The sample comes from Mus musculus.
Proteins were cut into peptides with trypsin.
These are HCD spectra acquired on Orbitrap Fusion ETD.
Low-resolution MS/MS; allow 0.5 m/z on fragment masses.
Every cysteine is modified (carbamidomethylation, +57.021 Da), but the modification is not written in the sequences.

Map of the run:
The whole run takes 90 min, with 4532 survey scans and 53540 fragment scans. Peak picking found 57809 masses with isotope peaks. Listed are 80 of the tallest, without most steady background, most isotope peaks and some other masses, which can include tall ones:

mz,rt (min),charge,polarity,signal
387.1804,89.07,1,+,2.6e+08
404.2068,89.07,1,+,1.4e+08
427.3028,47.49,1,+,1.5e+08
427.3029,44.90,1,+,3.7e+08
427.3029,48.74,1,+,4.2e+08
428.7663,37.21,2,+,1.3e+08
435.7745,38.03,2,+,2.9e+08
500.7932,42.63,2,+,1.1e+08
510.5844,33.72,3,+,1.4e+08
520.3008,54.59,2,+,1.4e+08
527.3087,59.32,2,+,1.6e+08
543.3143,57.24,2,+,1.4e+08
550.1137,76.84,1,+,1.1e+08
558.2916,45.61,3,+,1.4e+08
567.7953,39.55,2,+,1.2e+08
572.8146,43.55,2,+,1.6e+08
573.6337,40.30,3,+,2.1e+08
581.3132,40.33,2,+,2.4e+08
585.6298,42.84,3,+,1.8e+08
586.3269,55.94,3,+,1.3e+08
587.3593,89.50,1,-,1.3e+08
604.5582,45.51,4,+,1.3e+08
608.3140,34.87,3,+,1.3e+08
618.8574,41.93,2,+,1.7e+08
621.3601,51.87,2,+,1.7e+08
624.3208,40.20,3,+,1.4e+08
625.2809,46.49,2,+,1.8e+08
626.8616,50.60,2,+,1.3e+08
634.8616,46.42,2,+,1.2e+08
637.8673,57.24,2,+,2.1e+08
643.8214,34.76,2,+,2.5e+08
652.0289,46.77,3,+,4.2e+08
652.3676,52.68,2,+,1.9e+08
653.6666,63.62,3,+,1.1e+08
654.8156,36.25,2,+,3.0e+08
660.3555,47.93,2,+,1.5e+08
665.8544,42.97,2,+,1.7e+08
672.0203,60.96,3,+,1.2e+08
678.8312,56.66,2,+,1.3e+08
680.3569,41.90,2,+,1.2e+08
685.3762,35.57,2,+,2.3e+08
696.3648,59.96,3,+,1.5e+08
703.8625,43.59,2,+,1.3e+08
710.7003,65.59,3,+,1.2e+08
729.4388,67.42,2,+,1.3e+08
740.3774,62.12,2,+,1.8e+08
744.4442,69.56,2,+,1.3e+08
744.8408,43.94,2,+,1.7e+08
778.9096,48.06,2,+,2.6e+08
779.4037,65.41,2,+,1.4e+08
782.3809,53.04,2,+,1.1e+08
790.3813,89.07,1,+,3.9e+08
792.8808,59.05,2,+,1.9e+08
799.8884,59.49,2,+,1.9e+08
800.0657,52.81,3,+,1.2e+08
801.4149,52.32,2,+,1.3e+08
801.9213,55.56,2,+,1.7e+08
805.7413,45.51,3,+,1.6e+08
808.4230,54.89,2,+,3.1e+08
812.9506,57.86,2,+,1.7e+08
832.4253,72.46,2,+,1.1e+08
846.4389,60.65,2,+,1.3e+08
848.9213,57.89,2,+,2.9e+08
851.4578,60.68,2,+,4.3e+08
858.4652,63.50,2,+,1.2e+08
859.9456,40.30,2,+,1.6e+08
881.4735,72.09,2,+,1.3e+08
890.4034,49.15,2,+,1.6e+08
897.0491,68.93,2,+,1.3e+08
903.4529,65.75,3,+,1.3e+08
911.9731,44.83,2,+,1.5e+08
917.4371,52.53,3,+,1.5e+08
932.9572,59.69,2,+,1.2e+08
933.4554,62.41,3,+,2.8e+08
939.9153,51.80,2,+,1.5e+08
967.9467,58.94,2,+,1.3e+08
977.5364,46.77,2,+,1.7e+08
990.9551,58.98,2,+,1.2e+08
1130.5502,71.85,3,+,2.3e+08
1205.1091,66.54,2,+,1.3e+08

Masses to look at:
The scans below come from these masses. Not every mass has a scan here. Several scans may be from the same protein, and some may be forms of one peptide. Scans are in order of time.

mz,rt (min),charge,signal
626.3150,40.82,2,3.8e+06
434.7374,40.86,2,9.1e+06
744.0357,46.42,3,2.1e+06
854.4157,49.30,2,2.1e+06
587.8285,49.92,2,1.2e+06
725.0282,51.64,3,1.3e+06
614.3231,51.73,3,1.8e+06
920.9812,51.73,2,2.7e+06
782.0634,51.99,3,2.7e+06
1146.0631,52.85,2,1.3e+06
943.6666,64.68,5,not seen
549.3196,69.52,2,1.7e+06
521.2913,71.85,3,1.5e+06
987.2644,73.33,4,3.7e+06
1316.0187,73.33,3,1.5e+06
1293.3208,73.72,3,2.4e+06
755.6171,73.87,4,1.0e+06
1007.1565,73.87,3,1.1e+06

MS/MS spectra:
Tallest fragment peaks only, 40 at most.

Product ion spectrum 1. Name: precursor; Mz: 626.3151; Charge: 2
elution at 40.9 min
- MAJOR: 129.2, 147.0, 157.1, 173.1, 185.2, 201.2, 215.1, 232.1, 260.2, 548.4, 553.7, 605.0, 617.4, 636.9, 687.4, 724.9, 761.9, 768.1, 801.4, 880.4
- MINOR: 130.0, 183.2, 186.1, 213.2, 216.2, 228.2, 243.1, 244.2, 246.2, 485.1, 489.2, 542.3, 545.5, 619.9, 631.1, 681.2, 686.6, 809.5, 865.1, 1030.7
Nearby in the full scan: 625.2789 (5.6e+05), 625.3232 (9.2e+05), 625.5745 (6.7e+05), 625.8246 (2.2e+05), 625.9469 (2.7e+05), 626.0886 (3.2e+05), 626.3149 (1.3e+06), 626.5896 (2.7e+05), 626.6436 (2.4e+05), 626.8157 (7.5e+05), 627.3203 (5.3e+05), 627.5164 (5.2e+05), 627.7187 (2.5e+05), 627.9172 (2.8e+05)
Interpreted peaks:
m/z 147.0: y1
m/z 809.5: y6
m/z 880.4: y7
m/z 548.4: y9++
m/z 157.1: b1
m/z 489.2: b8++
m/z 129.2: a1 or y1-H2O
m/z 617.4: parent-H2O++
Top hit: (+43.01)-ISKAEEEFQK (about even, 55%); or ISK(+43.01)AEEEFQK (less likely, 5%)
Same sequence; the site is what is uncertain.
From: Amphiphysin (Amph, Q7TQF7), if the peptide is right

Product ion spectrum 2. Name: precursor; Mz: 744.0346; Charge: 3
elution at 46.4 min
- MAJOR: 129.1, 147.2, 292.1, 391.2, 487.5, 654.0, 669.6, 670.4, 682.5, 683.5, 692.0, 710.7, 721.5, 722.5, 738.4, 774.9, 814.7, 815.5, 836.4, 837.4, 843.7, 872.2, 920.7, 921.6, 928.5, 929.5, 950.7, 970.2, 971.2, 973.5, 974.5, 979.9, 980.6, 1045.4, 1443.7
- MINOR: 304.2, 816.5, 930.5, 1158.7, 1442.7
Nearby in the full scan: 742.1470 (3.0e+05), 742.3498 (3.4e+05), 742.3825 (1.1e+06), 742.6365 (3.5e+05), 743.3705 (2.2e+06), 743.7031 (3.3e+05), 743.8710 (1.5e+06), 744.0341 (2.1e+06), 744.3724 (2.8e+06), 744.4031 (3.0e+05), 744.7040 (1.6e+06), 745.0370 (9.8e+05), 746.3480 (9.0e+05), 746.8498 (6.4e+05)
Interpreted peaks:
m/z 1045.4: y10
m/z 1158.7: y11
m/z 973.5: b8
m/z 487.5: b8++
m/z 950.7: b18++
m/z 670.4: b12-H2O++
m/z 738.4: parent-H2O+++
m/z 974.5: b8 13C
Top hit: EEEPTHHLVLTASDGGEPRR (about even, 60%)
From: MKIAA0327 protein (Pcdhga8, Q5DTQ9), if the peptide is right

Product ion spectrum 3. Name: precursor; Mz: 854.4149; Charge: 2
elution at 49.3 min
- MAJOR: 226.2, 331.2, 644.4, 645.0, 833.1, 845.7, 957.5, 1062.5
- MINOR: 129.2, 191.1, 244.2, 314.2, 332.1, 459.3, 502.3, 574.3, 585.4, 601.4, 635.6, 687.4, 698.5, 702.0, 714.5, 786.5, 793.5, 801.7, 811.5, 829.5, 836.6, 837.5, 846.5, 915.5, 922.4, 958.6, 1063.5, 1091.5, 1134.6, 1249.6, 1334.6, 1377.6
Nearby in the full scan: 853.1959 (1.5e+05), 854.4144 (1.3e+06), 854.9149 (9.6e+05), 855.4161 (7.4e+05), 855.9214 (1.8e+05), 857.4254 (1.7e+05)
Interpreted peaks:
m/z 331.2: y3
m/z 459.3: y4
m/z 574.3: y5
m/z 687.4: y6
m/z 786.5: y7
m/z 915.5: y8
m/z 1062.5: y9
m/z 644.4: y11++
m/z 702.0: y12++
m/z 191.1: b1
m/z 793.5: b6
m/z 922.4: b7
m/z 1134.6: b9
m/z 1249.6: b10
m/z 1377.6: b11
m/z 314.2: y3-NH3
m/z 635.6: y11-H2O++
m/z 502.3: b8-H2O++
m/z 845.7: parent-H2O++
m/z 1063.5: y9 13C
Top hit: (+43.01)-FDDPKFEVIDKPQS (more likely than not, 75%)
From: ATP synthase peripheral stalk subunit F6, mitochondrial (Atp5pf, P97450), if the peptide is right

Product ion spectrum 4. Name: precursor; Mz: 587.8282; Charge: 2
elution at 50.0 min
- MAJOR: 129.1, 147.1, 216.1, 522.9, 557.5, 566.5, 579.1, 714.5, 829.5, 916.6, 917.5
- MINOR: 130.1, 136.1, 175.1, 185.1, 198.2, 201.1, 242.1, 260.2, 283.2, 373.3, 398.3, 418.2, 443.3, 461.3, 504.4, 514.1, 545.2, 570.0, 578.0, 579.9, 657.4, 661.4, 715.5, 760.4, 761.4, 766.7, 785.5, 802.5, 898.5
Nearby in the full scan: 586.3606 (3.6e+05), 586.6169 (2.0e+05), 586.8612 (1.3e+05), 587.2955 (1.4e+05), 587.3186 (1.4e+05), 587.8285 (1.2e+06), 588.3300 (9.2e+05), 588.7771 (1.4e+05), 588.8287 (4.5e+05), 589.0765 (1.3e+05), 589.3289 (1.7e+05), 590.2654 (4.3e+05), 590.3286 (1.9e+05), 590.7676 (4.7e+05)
Interpreted peaks:
m/z 147.1: y1
m/z 260.2: y2
m/z 373.3: y3
m/z 504.4: y4
m/z 714.5: y6
m/z 829.5: y7
m/z 916.6: y8
m/z 522.9: y9++
m/z 461.3: b4
m/z 802.5: b7
m/z 129.1: y1-H2O
m/z 242.1: b2-NH3
m/z 443.3: b4-H2O
m/z 898.5: b8-NH3
m/z 579.1: parent-H2O++
m/z 715.5: y6 13C
m/z 917.5: y8 13C
Top hit: (+43.01)-SKSDPIMLLK (more likely than not, 70%)
From: Pyruvate dehydrogenase E1 component subunit alpha, somatic form, mitochondrial (Pdha1, P35486), if the peptide is right

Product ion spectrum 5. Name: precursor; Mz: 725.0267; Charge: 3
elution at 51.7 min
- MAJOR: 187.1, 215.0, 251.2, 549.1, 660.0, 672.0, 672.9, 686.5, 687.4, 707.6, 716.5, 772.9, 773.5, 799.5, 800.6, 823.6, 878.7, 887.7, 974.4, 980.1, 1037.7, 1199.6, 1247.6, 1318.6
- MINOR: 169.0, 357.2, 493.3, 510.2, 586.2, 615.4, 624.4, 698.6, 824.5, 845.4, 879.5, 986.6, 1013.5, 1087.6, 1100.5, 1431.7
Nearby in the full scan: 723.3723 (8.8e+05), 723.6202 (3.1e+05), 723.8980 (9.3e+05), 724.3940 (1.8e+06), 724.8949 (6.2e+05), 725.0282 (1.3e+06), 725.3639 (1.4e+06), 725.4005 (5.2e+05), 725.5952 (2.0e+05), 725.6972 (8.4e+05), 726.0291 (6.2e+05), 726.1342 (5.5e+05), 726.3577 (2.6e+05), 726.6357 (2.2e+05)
Interpreted peaks:
m/z 493.3: y4
m/z 845.4: y7
m/z 974.4: y8
m/z 1087.6: y9
m/z 1247.6: y10
m/z 624.4: y10++
m/z 1318.6: y11
m/z 660.0: y11++
m/z 1431.7: y12
m/z 716.5: y12++
m/z 772.9: y13++
m/z 823.6: y14++
m/z 887.7: y15++
m/z 980.1: y17++
m/z 1037.7: y18++
m/z 215.0: b2
m/z 1199.6: b11
m/z 615.4: y10-H2O++
m/z 510.2: b5-H2O
m/z 187.1: a2
Top hit: VDGQQTIIACIESHQFQAK (almost certain, 99%)
From: F-actin-capping protein subunit alpha-2 (Capza2, P47754)

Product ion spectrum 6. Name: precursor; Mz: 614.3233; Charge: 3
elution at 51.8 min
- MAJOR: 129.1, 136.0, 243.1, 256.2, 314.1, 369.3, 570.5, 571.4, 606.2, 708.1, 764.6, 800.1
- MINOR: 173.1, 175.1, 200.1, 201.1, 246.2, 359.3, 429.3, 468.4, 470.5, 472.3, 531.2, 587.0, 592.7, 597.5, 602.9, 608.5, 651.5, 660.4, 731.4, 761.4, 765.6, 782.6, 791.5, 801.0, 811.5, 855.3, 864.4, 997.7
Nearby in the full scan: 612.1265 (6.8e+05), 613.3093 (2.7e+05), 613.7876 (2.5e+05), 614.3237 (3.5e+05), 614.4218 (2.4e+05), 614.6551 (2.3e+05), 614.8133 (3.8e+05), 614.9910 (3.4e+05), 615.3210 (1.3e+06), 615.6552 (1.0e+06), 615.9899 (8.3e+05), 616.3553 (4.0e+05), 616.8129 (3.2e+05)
Interpreted peaks:
m/z 175.1: y1
m/z 531.2: y4
m/z 660.4: y5
m/z 731.4: y6
m/z 587.0: y10++
m/z 651.5: y11++
m/z 708.1: y12++
m/z 472.3: y12+++
m/z 764.6: y13++
m/z 800.1: y14++
m/z 864.4: y15++
m/z 243.1: b2
m/z 314.1: b3
m/z 761.4: b14-NH3++ or b14-H2O++
m/z 608.5: parent-H2O+++
Top hit: (+43.01)-AQALLERDGLAEEVQR (more likely than not, 80%)
From: Alpha-internexin (Ina, P46660), if the peptide is right

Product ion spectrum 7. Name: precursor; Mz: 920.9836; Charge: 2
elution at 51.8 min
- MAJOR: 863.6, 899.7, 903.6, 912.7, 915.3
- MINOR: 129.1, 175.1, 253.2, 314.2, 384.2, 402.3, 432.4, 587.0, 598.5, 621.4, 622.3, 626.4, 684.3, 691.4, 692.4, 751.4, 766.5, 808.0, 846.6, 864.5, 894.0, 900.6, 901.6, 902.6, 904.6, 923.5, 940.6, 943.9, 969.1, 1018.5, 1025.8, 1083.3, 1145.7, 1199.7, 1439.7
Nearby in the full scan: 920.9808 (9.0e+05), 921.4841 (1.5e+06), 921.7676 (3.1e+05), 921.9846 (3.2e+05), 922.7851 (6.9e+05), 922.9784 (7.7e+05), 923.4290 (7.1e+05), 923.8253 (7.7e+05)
Interpreted peaks:
m/z 175.1: y1
m/z 402.3: y3
m/z 587.0: y10++
m/z 314.2: b3
m/z 940.6: b8
m/z 1439.7: b13
m/z 384.2: y3-H2O
m/z 923.5: b8-NH3
Top hit: (+43.01)-AQALLERDGLAEEVQR (less likely, 30%)
From: Alpha-internexin (Ina, P46660), if the peptide is right

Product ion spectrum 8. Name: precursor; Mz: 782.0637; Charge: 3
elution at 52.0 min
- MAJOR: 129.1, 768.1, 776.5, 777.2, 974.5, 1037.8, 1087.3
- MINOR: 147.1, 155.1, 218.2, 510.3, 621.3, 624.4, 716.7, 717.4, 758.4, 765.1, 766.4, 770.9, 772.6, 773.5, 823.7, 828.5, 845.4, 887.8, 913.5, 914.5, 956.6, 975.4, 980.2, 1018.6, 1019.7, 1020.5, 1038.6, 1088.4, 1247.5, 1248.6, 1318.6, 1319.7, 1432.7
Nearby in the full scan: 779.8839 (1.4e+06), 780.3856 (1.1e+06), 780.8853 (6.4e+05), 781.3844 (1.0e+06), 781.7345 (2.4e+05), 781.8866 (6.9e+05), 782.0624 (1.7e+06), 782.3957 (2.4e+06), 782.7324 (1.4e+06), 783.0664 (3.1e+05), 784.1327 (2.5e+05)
Against scan 5, this peptide measures about 171.11 Da heavier. Shared peaks include that scan's y10, y10++, y11, y12++, y14++, y15++, y17++ and y18++.
Interpreted peaks:
m/z 147.1: y1
m/z 218.2: y2
m/z 621.3: y5
m/z 758.4: y6
m/z 845.4: y7
m/z 974.5: y8
m/z 1247.5: y10
m/z 624.4: y10++
m/z 1318.6: y11
m/z 716.7: y12++
m/z 823.7: y14++
m/z 887.8: y15++
m/z 980.2: y17++
m/z 1037.8: y18++
m/z 1087.3: y19++
m/z 913.5: b8
m/z 129.1: y1-H2O
m/z 776.5: parent-H2O+++
m/z 975.4: y8 13C
m/z 1248.6: y10 13C
m/z 1319.7: y11 13C
Top hit: (+43.01)-KVDGQQTIIACIESHQFQAK (about even, 55%); or K(+43.01)VDGQQTIIACIESHQFQAK (less likely, 25%)
Same sequence; the site is what is uncertain.
From: F-actin-capping protein subunit alpha-2 (Capza2, P47754)

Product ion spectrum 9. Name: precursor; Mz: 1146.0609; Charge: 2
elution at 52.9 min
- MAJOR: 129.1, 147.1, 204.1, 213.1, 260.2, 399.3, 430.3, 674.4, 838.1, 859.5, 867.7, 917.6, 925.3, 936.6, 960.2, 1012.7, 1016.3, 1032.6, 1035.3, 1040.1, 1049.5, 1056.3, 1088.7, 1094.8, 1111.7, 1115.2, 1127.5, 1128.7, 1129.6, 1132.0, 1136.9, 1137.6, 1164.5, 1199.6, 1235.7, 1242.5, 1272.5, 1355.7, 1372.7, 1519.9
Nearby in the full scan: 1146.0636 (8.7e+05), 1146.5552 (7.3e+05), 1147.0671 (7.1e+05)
Interpreted peaks:
m/z 147.1: y1
m/z 260.2: y2
m/z 430.3: y4
m/z 674.4: y6
m/z 936.6: y8
m/z 1049.5: y9
m/z 1164.5: y10
m/z 1235.7: y11
m/z 1372.7: y12
m/z 1519.9: y13
m/z 1040.1: y18++
m/z 213.1: b2
m/z 1056.3: b9
m/z 1127.5: b10
m/z 1242.5: b11
m/z 1355.7: b12
m/z 129.1: y1-H2O
m/z 1136.9: parent-H2O++
Top hit: IVNDDQSFHADLYVEDGLIK (almost certain, 99%)
From: Dihydropyrimidinase-related protein 4 (Dpysl4, O35098)

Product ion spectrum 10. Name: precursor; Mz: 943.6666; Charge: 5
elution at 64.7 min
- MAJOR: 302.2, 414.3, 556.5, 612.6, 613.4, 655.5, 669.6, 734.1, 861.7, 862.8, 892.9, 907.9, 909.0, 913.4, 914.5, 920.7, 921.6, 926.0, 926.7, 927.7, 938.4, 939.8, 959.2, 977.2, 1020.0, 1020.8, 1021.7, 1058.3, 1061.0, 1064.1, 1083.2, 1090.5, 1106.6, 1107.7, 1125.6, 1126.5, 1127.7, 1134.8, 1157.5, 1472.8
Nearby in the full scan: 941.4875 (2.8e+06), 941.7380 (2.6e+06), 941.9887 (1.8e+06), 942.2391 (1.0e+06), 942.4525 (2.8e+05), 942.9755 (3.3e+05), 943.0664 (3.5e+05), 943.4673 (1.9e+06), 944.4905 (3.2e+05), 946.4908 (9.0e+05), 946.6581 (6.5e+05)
Interpreted peaks:
m/z 909.0: y23+++
m/z 977.2: y25+++
m/z 1020.0: y26+++
m/z 1125.6: y29+++
m/z 556.5: b9++
m/z 669.6: b11++
m/z 734.1: b12++
m/z 939.8: parent-H2O^5
Top hit: VLDFHHPHQLLEGMEGFNLELSDHPESLEQILVDCRDTLK with an M+3 precursor (more likely than not, 70%)
From: Glutamate decarboxylase 1 (Gad1, P48318), if the peptide is right

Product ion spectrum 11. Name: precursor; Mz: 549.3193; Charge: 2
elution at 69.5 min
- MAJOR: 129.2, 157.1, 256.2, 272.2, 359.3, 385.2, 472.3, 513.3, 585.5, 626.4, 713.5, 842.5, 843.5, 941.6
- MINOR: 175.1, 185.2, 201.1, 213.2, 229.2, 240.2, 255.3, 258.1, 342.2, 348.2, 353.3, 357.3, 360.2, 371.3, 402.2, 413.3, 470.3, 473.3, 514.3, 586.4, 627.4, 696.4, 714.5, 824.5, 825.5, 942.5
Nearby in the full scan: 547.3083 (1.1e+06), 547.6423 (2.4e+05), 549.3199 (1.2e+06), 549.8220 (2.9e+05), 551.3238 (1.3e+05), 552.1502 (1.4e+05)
Interpreted peaks:
m/z 175.1: y1
m/z 272.2: y2
m/z 359.3: y3
m/z 472.3: y4
m/z 585.5: y5
m/z 713.5: y6
m/z 842.5: y7
m/z 941.6: y8
m/z 157.1: b1
m/z 256.2: b2
m/z 385.2: b3
m/z 513.3: b4
m/z 626.4: b5
m/z 255.3: y2-NH3
m/z 342.2: y3-NH3
m/z 696.4: y6-NH3
m/z 348.2: y6-H2O++
m/z 824.5: y7-H2O
m/z 825.5: y7-NH3
m/z 129.2: a1
m/z 357.3: a3
m/z 360.2: y3 13C
m/z 473.3: y4 13C
m/z 514.3: b4 13C
m/z 586.4: y5 13C
m/z 627.4: b5 13C
m/z 714.5: y6 13C
m/z 843.5: y7 13C
m/z 942.5: y8 13C
Top hit: (+43.01)-LVEQLLSPR (highly likely, 90%)
From: Septin (Gm49601, A0A338P6R8)

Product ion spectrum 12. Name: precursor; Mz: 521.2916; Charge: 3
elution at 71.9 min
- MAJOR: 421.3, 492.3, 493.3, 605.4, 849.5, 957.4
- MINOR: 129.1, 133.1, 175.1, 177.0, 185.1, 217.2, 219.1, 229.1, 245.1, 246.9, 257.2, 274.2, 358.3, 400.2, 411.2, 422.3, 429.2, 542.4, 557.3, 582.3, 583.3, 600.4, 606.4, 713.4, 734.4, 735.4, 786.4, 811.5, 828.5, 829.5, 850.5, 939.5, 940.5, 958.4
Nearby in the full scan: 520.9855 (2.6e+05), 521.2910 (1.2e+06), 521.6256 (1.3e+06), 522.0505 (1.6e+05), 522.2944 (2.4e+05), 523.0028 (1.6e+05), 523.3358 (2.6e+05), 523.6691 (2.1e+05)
Interpreted peaks: nothing assigned
Top hit: unknown

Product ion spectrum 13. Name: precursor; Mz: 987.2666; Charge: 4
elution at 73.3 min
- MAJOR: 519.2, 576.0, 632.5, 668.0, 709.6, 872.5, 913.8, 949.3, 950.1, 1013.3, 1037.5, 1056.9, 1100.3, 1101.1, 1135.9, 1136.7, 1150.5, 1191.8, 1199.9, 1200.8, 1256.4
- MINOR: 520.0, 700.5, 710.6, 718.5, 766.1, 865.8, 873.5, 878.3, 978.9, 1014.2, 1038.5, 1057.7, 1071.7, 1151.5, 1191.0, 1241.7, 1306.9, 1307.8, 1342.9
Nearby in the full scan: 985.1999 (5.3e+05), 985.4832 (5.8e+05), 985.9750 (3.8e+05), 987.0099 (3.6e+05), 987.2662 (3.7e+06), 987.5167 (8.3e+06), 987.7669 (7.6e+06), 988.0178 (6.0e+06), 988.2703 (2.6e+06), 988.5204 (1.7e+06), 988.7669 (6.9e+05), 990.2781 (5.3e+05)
Interpreted peaks:
m/z 872.5: y8
m/z 1071.7: y10
m/z 1241.7: y12
m/z 878.3: y17++
m/z 913.8: y18++
m/z 949.3: y19++
m/z 1013.3: y20++
m/z 1056.9: y21++
m/z 1100.3: y22++
m/z 1135.9: y23++
m/z 1199.9: y24++
m/z 1256.4: y25++
m/z 1306.9: y26++
m/z 1037.5: b9
m/z 519.2: b9++
m/z 1150.5: b10
m/z 576.0: b10++
m/z 632.5: b11++
m/z 668.0: b12++
m/z 718.5: b13++
m/z 873.5: y8 13C
m/z 1038.5: b9 13C
m/z 1151.5: b10 13C
Top hit: QVHDEEVAELLATLQASSQAAAEVDVAVAKPDLTSALR (highly likely, 90%)
From: Alpha-internexin (Ina, P46660)

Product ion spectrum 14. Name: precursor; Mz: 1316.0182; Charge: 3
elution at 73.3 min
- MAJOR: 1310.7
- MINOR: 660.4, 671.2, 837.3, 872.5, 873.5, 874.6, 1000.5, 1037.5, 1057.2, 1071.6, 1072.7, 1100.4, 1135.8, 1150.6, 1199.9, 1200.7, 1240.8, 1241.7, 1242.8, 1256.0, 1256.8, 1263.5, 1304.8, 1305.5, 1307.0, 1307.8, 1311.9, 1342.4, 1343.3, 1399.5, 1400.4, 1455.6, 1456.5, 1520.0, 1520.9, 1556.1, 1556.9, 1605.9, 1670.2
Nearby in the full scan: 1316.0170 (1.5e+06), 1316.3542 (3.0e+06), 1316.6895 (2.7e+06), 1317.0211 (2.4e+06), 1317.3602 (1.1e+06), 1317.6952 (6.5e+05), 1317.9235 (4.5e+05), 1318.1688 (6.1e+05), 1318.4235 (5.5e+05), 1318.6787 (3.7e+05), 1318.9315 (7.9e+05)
The same neutral mass as scan 13, at another charge and at about the same time. Recurring here: that scan's b9, b10, y8, y10, y23++, y24++ and y26++.
Interpreted peaks:
m/z 660.4: y6
m/z 872.5: y8
m/z 1000.5: y9
m/z 1071.6: y10
m/z 1135.8: y23++
m/z 1199.9: y24++
m/z 1307.0: y26++
m/z 1342.4: y27++
m/z 1455.6: y29++
m/z 1520.0: y30++
m/z 837.3: b7
m/z 1037.5: b9
m/z 1150.6: b10
m/z 1263.5: b11
m/z 1520.9: a14
m/z 873.5: y8 13C
m/z 1072.7: y10 13C
Top hit: QVHDEEVAELLATLQASSQAAAEVDVAVAKPDLTSALR (highly likely, 90%)
From: Alpha-internexin (Ina, P46660)

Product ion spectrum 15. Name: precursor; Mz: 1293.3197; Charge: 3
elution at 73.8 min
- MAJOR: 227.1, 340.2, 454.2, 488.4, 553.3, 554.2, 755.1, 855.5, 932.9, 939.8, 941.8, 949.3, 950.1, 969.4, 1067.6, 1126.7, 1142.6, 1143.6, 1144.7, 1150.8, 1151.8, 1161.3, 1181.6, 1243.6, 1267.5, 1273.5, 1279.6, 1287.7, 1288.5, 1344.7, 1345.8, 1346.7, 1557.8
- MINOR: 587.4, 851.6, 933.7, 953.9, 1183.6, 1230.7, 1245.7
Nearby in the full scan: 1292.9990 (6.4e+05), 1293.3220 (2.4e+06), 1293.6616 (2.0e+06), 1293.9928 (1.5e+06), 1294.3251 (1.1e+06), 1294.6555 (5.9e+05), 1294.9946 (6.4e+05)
Interpreted peaks:
m/z 488.4: y4
m/z 587.4: y5
m/z 1142.6: y10
m/z 1243.6: y11
m/z 1344.7: y12
m/z 1557.8: y14
m/z 949.3: y17++
m/z 855.5: b7
m/z 1230.7: b10
m/z 1161.3: b19++
m/z 1267.5: b21++
m/z 1287.7: parent-H2O+++
m/z 1143.6: y10 13C
Top hit: ELKQENIIN(+0.98)FFEDNFVPEINVTTPSQNEVLEVK (about even, 40%); or ELKQEN(+0.98)IINFFEDNFVPEINVTTPSQNEVLEVK (less likely, 20%); or ELKQ(+0.98)ENIINFFEDNFVPEINVTTPSQNEVLEVK (less likely, 15%); or ELKQENIINFFEDN(+0.98)FVPEINVTTPSQNEVLEVK (less likely, 5%)
Same sequence; the site is what is uncertain.
From: Amphiphysin (Amph, Q7TQF7)

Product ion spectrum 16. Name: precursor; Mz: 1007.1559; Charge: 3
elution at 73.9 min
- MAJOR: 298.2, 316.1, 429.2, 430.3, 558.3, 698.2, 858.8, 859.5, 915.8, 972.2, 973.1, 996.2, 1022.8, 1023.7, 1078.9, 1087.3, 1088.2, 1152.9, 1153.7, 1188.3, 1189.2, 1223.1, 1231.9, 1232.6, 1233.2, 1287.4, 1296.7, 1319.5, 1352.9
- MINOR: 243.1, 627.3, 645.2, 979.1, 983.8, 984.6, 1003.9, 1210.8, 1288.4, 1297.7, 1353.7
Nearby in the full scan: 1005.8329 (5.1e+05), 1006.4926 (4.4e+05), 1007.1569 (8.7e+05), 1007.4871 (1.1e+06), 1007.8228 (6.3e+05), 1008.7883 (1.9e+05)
Interpreted peaks:
m/z 915.8: y16++
m/z 972.2: y17++
m/z 1022.8: y18++
m/z 1087.3: y19++
m/z 1152.9: y20++
m/z 1188.3: y21++
m/z 1231.9: y22++
m/z 1352.9: y24++
m/z 316.1: b3
m/z 429.2: b4
m/z 558.3: b5
m/z 645.2: b6
m/z 1287.4: y23-H2O++
m/z 627.3: b6-H2O
m/z 698.2: b7-H2O
m/z 996.2: b18-H2O++
m/z 858.8: y15++ or y23-H2O+++
m/z 430.3: b4 13C
Top hit: (+42.01)-GSELESAMETLINVFHAHSGKEGDKYK (highly likely, 90%)
From: Protein S100 (S100a1, Q91V77)

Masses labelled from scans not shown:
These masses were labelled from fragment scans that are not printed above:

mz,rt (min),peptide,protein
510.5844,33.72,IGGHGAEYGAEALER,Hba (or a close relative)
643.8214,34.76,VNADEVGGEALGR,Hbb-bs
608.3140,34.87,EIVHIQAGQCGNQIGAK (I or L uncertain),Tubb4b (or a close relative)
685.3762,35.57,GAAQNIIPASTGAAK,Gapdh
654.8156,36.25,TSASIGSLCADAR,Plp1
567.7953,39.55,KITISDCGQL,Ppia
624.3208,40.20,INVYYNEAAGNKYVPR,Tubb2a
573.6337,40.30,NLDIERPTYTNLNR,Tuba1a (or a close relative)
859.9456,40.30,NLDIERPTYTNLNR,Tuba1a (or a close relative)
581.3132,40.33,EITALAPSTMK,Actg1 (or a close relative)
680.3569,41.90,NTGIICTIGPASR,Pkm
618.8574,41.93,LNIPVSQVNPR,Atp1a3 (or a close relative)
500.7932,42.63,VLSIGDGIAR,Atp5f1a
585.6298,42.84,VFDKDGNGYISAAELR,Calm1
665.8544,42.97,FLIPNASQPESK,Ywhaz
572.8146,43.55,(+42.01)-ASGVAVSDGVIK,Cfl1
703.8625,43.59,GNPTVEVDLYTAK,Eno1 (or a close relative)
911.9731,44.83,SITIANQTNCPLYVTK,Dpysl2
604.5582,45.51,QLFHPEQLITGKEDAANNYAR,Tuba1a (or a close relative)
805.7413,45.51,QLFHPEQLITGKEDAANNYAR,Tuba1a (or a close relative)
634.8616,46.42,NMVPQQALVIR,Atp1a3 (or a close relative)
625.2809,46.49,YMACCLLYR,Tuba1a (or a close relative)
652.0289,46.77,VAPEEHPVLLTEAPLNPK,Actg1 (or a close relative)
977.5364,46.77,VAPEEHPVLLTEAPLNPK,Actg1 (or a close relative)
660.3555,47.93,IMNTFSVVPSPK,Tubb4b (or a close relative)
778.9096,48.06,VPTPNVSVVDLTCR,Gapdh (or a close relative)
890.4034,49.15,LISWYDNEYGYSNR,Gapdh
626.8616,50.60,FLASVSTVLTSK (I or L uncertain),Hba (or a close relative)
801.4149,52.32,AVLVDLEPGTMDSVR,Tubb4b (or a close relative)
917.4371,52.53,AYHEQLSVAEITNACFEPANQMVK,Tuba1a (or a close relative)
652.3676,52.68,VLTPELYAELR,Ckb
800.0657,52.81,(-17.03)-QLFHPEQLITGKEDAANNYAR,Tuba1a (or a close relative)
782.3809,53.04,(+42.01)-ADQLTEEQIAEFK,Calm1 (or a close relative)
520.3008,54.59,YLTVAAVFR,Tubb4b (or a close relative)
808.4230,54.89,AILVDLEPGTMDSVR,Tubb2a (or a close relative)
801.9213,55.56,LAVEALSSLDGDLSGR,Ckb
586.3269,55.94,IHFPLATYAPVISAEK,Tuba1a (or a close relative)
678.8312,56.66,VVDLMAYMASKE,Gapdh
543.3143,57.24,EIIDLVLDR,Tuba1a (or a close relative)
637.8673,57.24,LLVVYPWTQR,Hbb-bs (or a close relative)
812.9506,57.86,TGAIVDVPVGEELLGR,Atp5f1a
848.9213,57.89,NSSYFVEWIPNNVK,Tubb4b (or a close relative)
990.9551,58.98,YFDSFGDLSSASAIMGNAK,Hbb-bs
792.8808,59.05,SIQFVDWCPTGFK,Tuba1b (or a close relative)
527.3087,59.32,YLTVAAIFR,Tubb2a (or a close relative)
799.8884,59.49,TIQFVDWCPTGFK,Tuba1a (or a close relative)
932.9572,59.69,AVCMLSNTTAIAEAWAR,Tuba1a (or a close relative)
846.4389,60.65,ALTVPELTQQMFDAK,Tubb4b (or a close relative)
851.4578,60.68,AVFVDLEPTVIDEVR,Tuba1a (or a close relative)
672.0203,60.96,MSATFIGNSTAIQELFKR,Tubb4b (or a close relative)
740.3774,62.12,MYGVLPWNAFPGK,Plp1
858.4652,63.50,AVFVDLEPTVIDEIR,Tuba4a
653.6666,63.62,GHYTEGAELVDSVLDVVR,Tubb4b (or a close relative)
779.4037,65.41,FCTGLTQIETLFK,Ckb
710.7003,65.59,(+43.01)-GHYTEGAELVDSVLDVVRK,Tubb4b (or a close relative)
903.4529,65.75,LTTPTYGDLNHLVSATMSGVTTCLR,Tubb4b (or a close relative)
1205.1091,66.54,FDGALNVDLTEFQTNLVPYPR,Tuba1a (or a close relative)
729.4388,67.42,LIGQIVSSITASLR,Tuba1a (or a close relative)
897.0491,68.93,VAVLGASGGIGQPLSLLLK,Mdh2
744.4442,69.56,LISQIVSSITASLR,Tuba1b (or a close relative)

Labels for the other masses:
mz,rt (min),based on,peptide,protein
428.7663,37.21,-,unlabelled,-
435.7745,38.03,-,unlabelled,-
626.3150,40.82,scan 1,(+43.01)-ISKAEEEFQK (uncertain),"Amph, if the peptide is right"
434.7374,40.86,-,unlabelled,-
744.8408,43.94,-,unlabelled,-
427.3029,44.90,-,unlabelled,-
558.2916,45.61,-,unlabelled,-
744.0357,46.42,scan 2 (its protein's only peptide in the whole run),EEEPTHHLVLTASDGGEPRR (uncertain),"Pcdhga8, if the peptide is right (rests on one peptide)"
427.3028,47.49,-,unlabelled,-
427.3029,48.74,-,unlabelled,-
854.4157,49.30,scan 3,(+43.01)-FDDPKFEVIDKPQS (uncertain),"Atp5pf, if the peptide is right"
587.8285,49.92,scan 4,(+43.01)-SKSDPIMLLK (uncertain),"Pdha1, if the peptide is right"
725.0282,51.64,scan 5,VDGQQTIIACIESHQFQAK,Capza2
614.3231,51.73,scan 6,(+43.01)-AQALLERDGLAEEVQR (uncertain),"Ina, if the peptide is right"
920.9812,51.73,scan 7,(+43.01)-AQALLERDGLAEEVQR (only a guess),"Ina, if the peptide is right"
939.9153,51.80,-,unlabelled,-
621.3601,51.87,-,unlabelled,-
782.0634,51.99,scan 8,(+43.01)-KVDGQQTIIACIESHQFQAK (site uncertain),Capza2
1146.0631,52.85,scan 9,IVNDDQSFHADLYVEDGLIK,Dpysl4
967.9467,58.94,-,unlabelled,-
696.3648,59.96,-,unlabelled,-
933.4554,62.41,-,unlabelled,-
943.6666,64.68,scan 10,VLDFHHPHQLLEGMEGFNLELSDHPESLEQILVDCRDTLK with an M+3 precursor (uncertain),"Gad1, if the peptide is right"
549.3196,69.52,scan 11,(+43.01)-LVEQLLSPR,Septin (A0A338P6R8)
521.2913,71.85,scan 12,unlabelled,-
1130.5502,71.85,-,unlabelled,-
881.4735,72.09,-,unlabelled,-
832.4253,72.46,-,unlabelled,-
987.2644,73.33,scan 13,QVHDEEVAELLATLQASSQAAAEVDVAVAKPDLTSALR,Ina
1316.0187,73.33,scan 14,QVHDEEVAELLATLQASSQAAAEVDVAVAKPDLTSALR,Ina
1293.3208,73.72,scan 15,ELKQENIIN(+0.98)FFEDNFVPEINVTTPSQNEVLEVK (site uncertain),Amph
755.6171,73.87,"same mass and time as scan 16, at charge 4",(+42.01)-GSELESAMETLINVFHAHSGKEGDKYK,S100a1
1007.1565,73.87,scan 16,(+42.01)-GSELESAMETLINVFHAHSGKEGDKYK,S100a1
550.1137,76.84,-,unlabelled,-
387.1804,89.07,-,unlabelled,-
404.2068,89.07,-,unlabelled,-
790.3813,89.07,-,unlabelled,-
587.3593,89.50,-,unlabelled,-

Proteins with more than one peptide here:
- Scans 5 and 8: 2 peptides of F-actin-capping protein subunit alpha-2 (Capza2, P47754). These scans cover residues 147-166 of its 286 residues.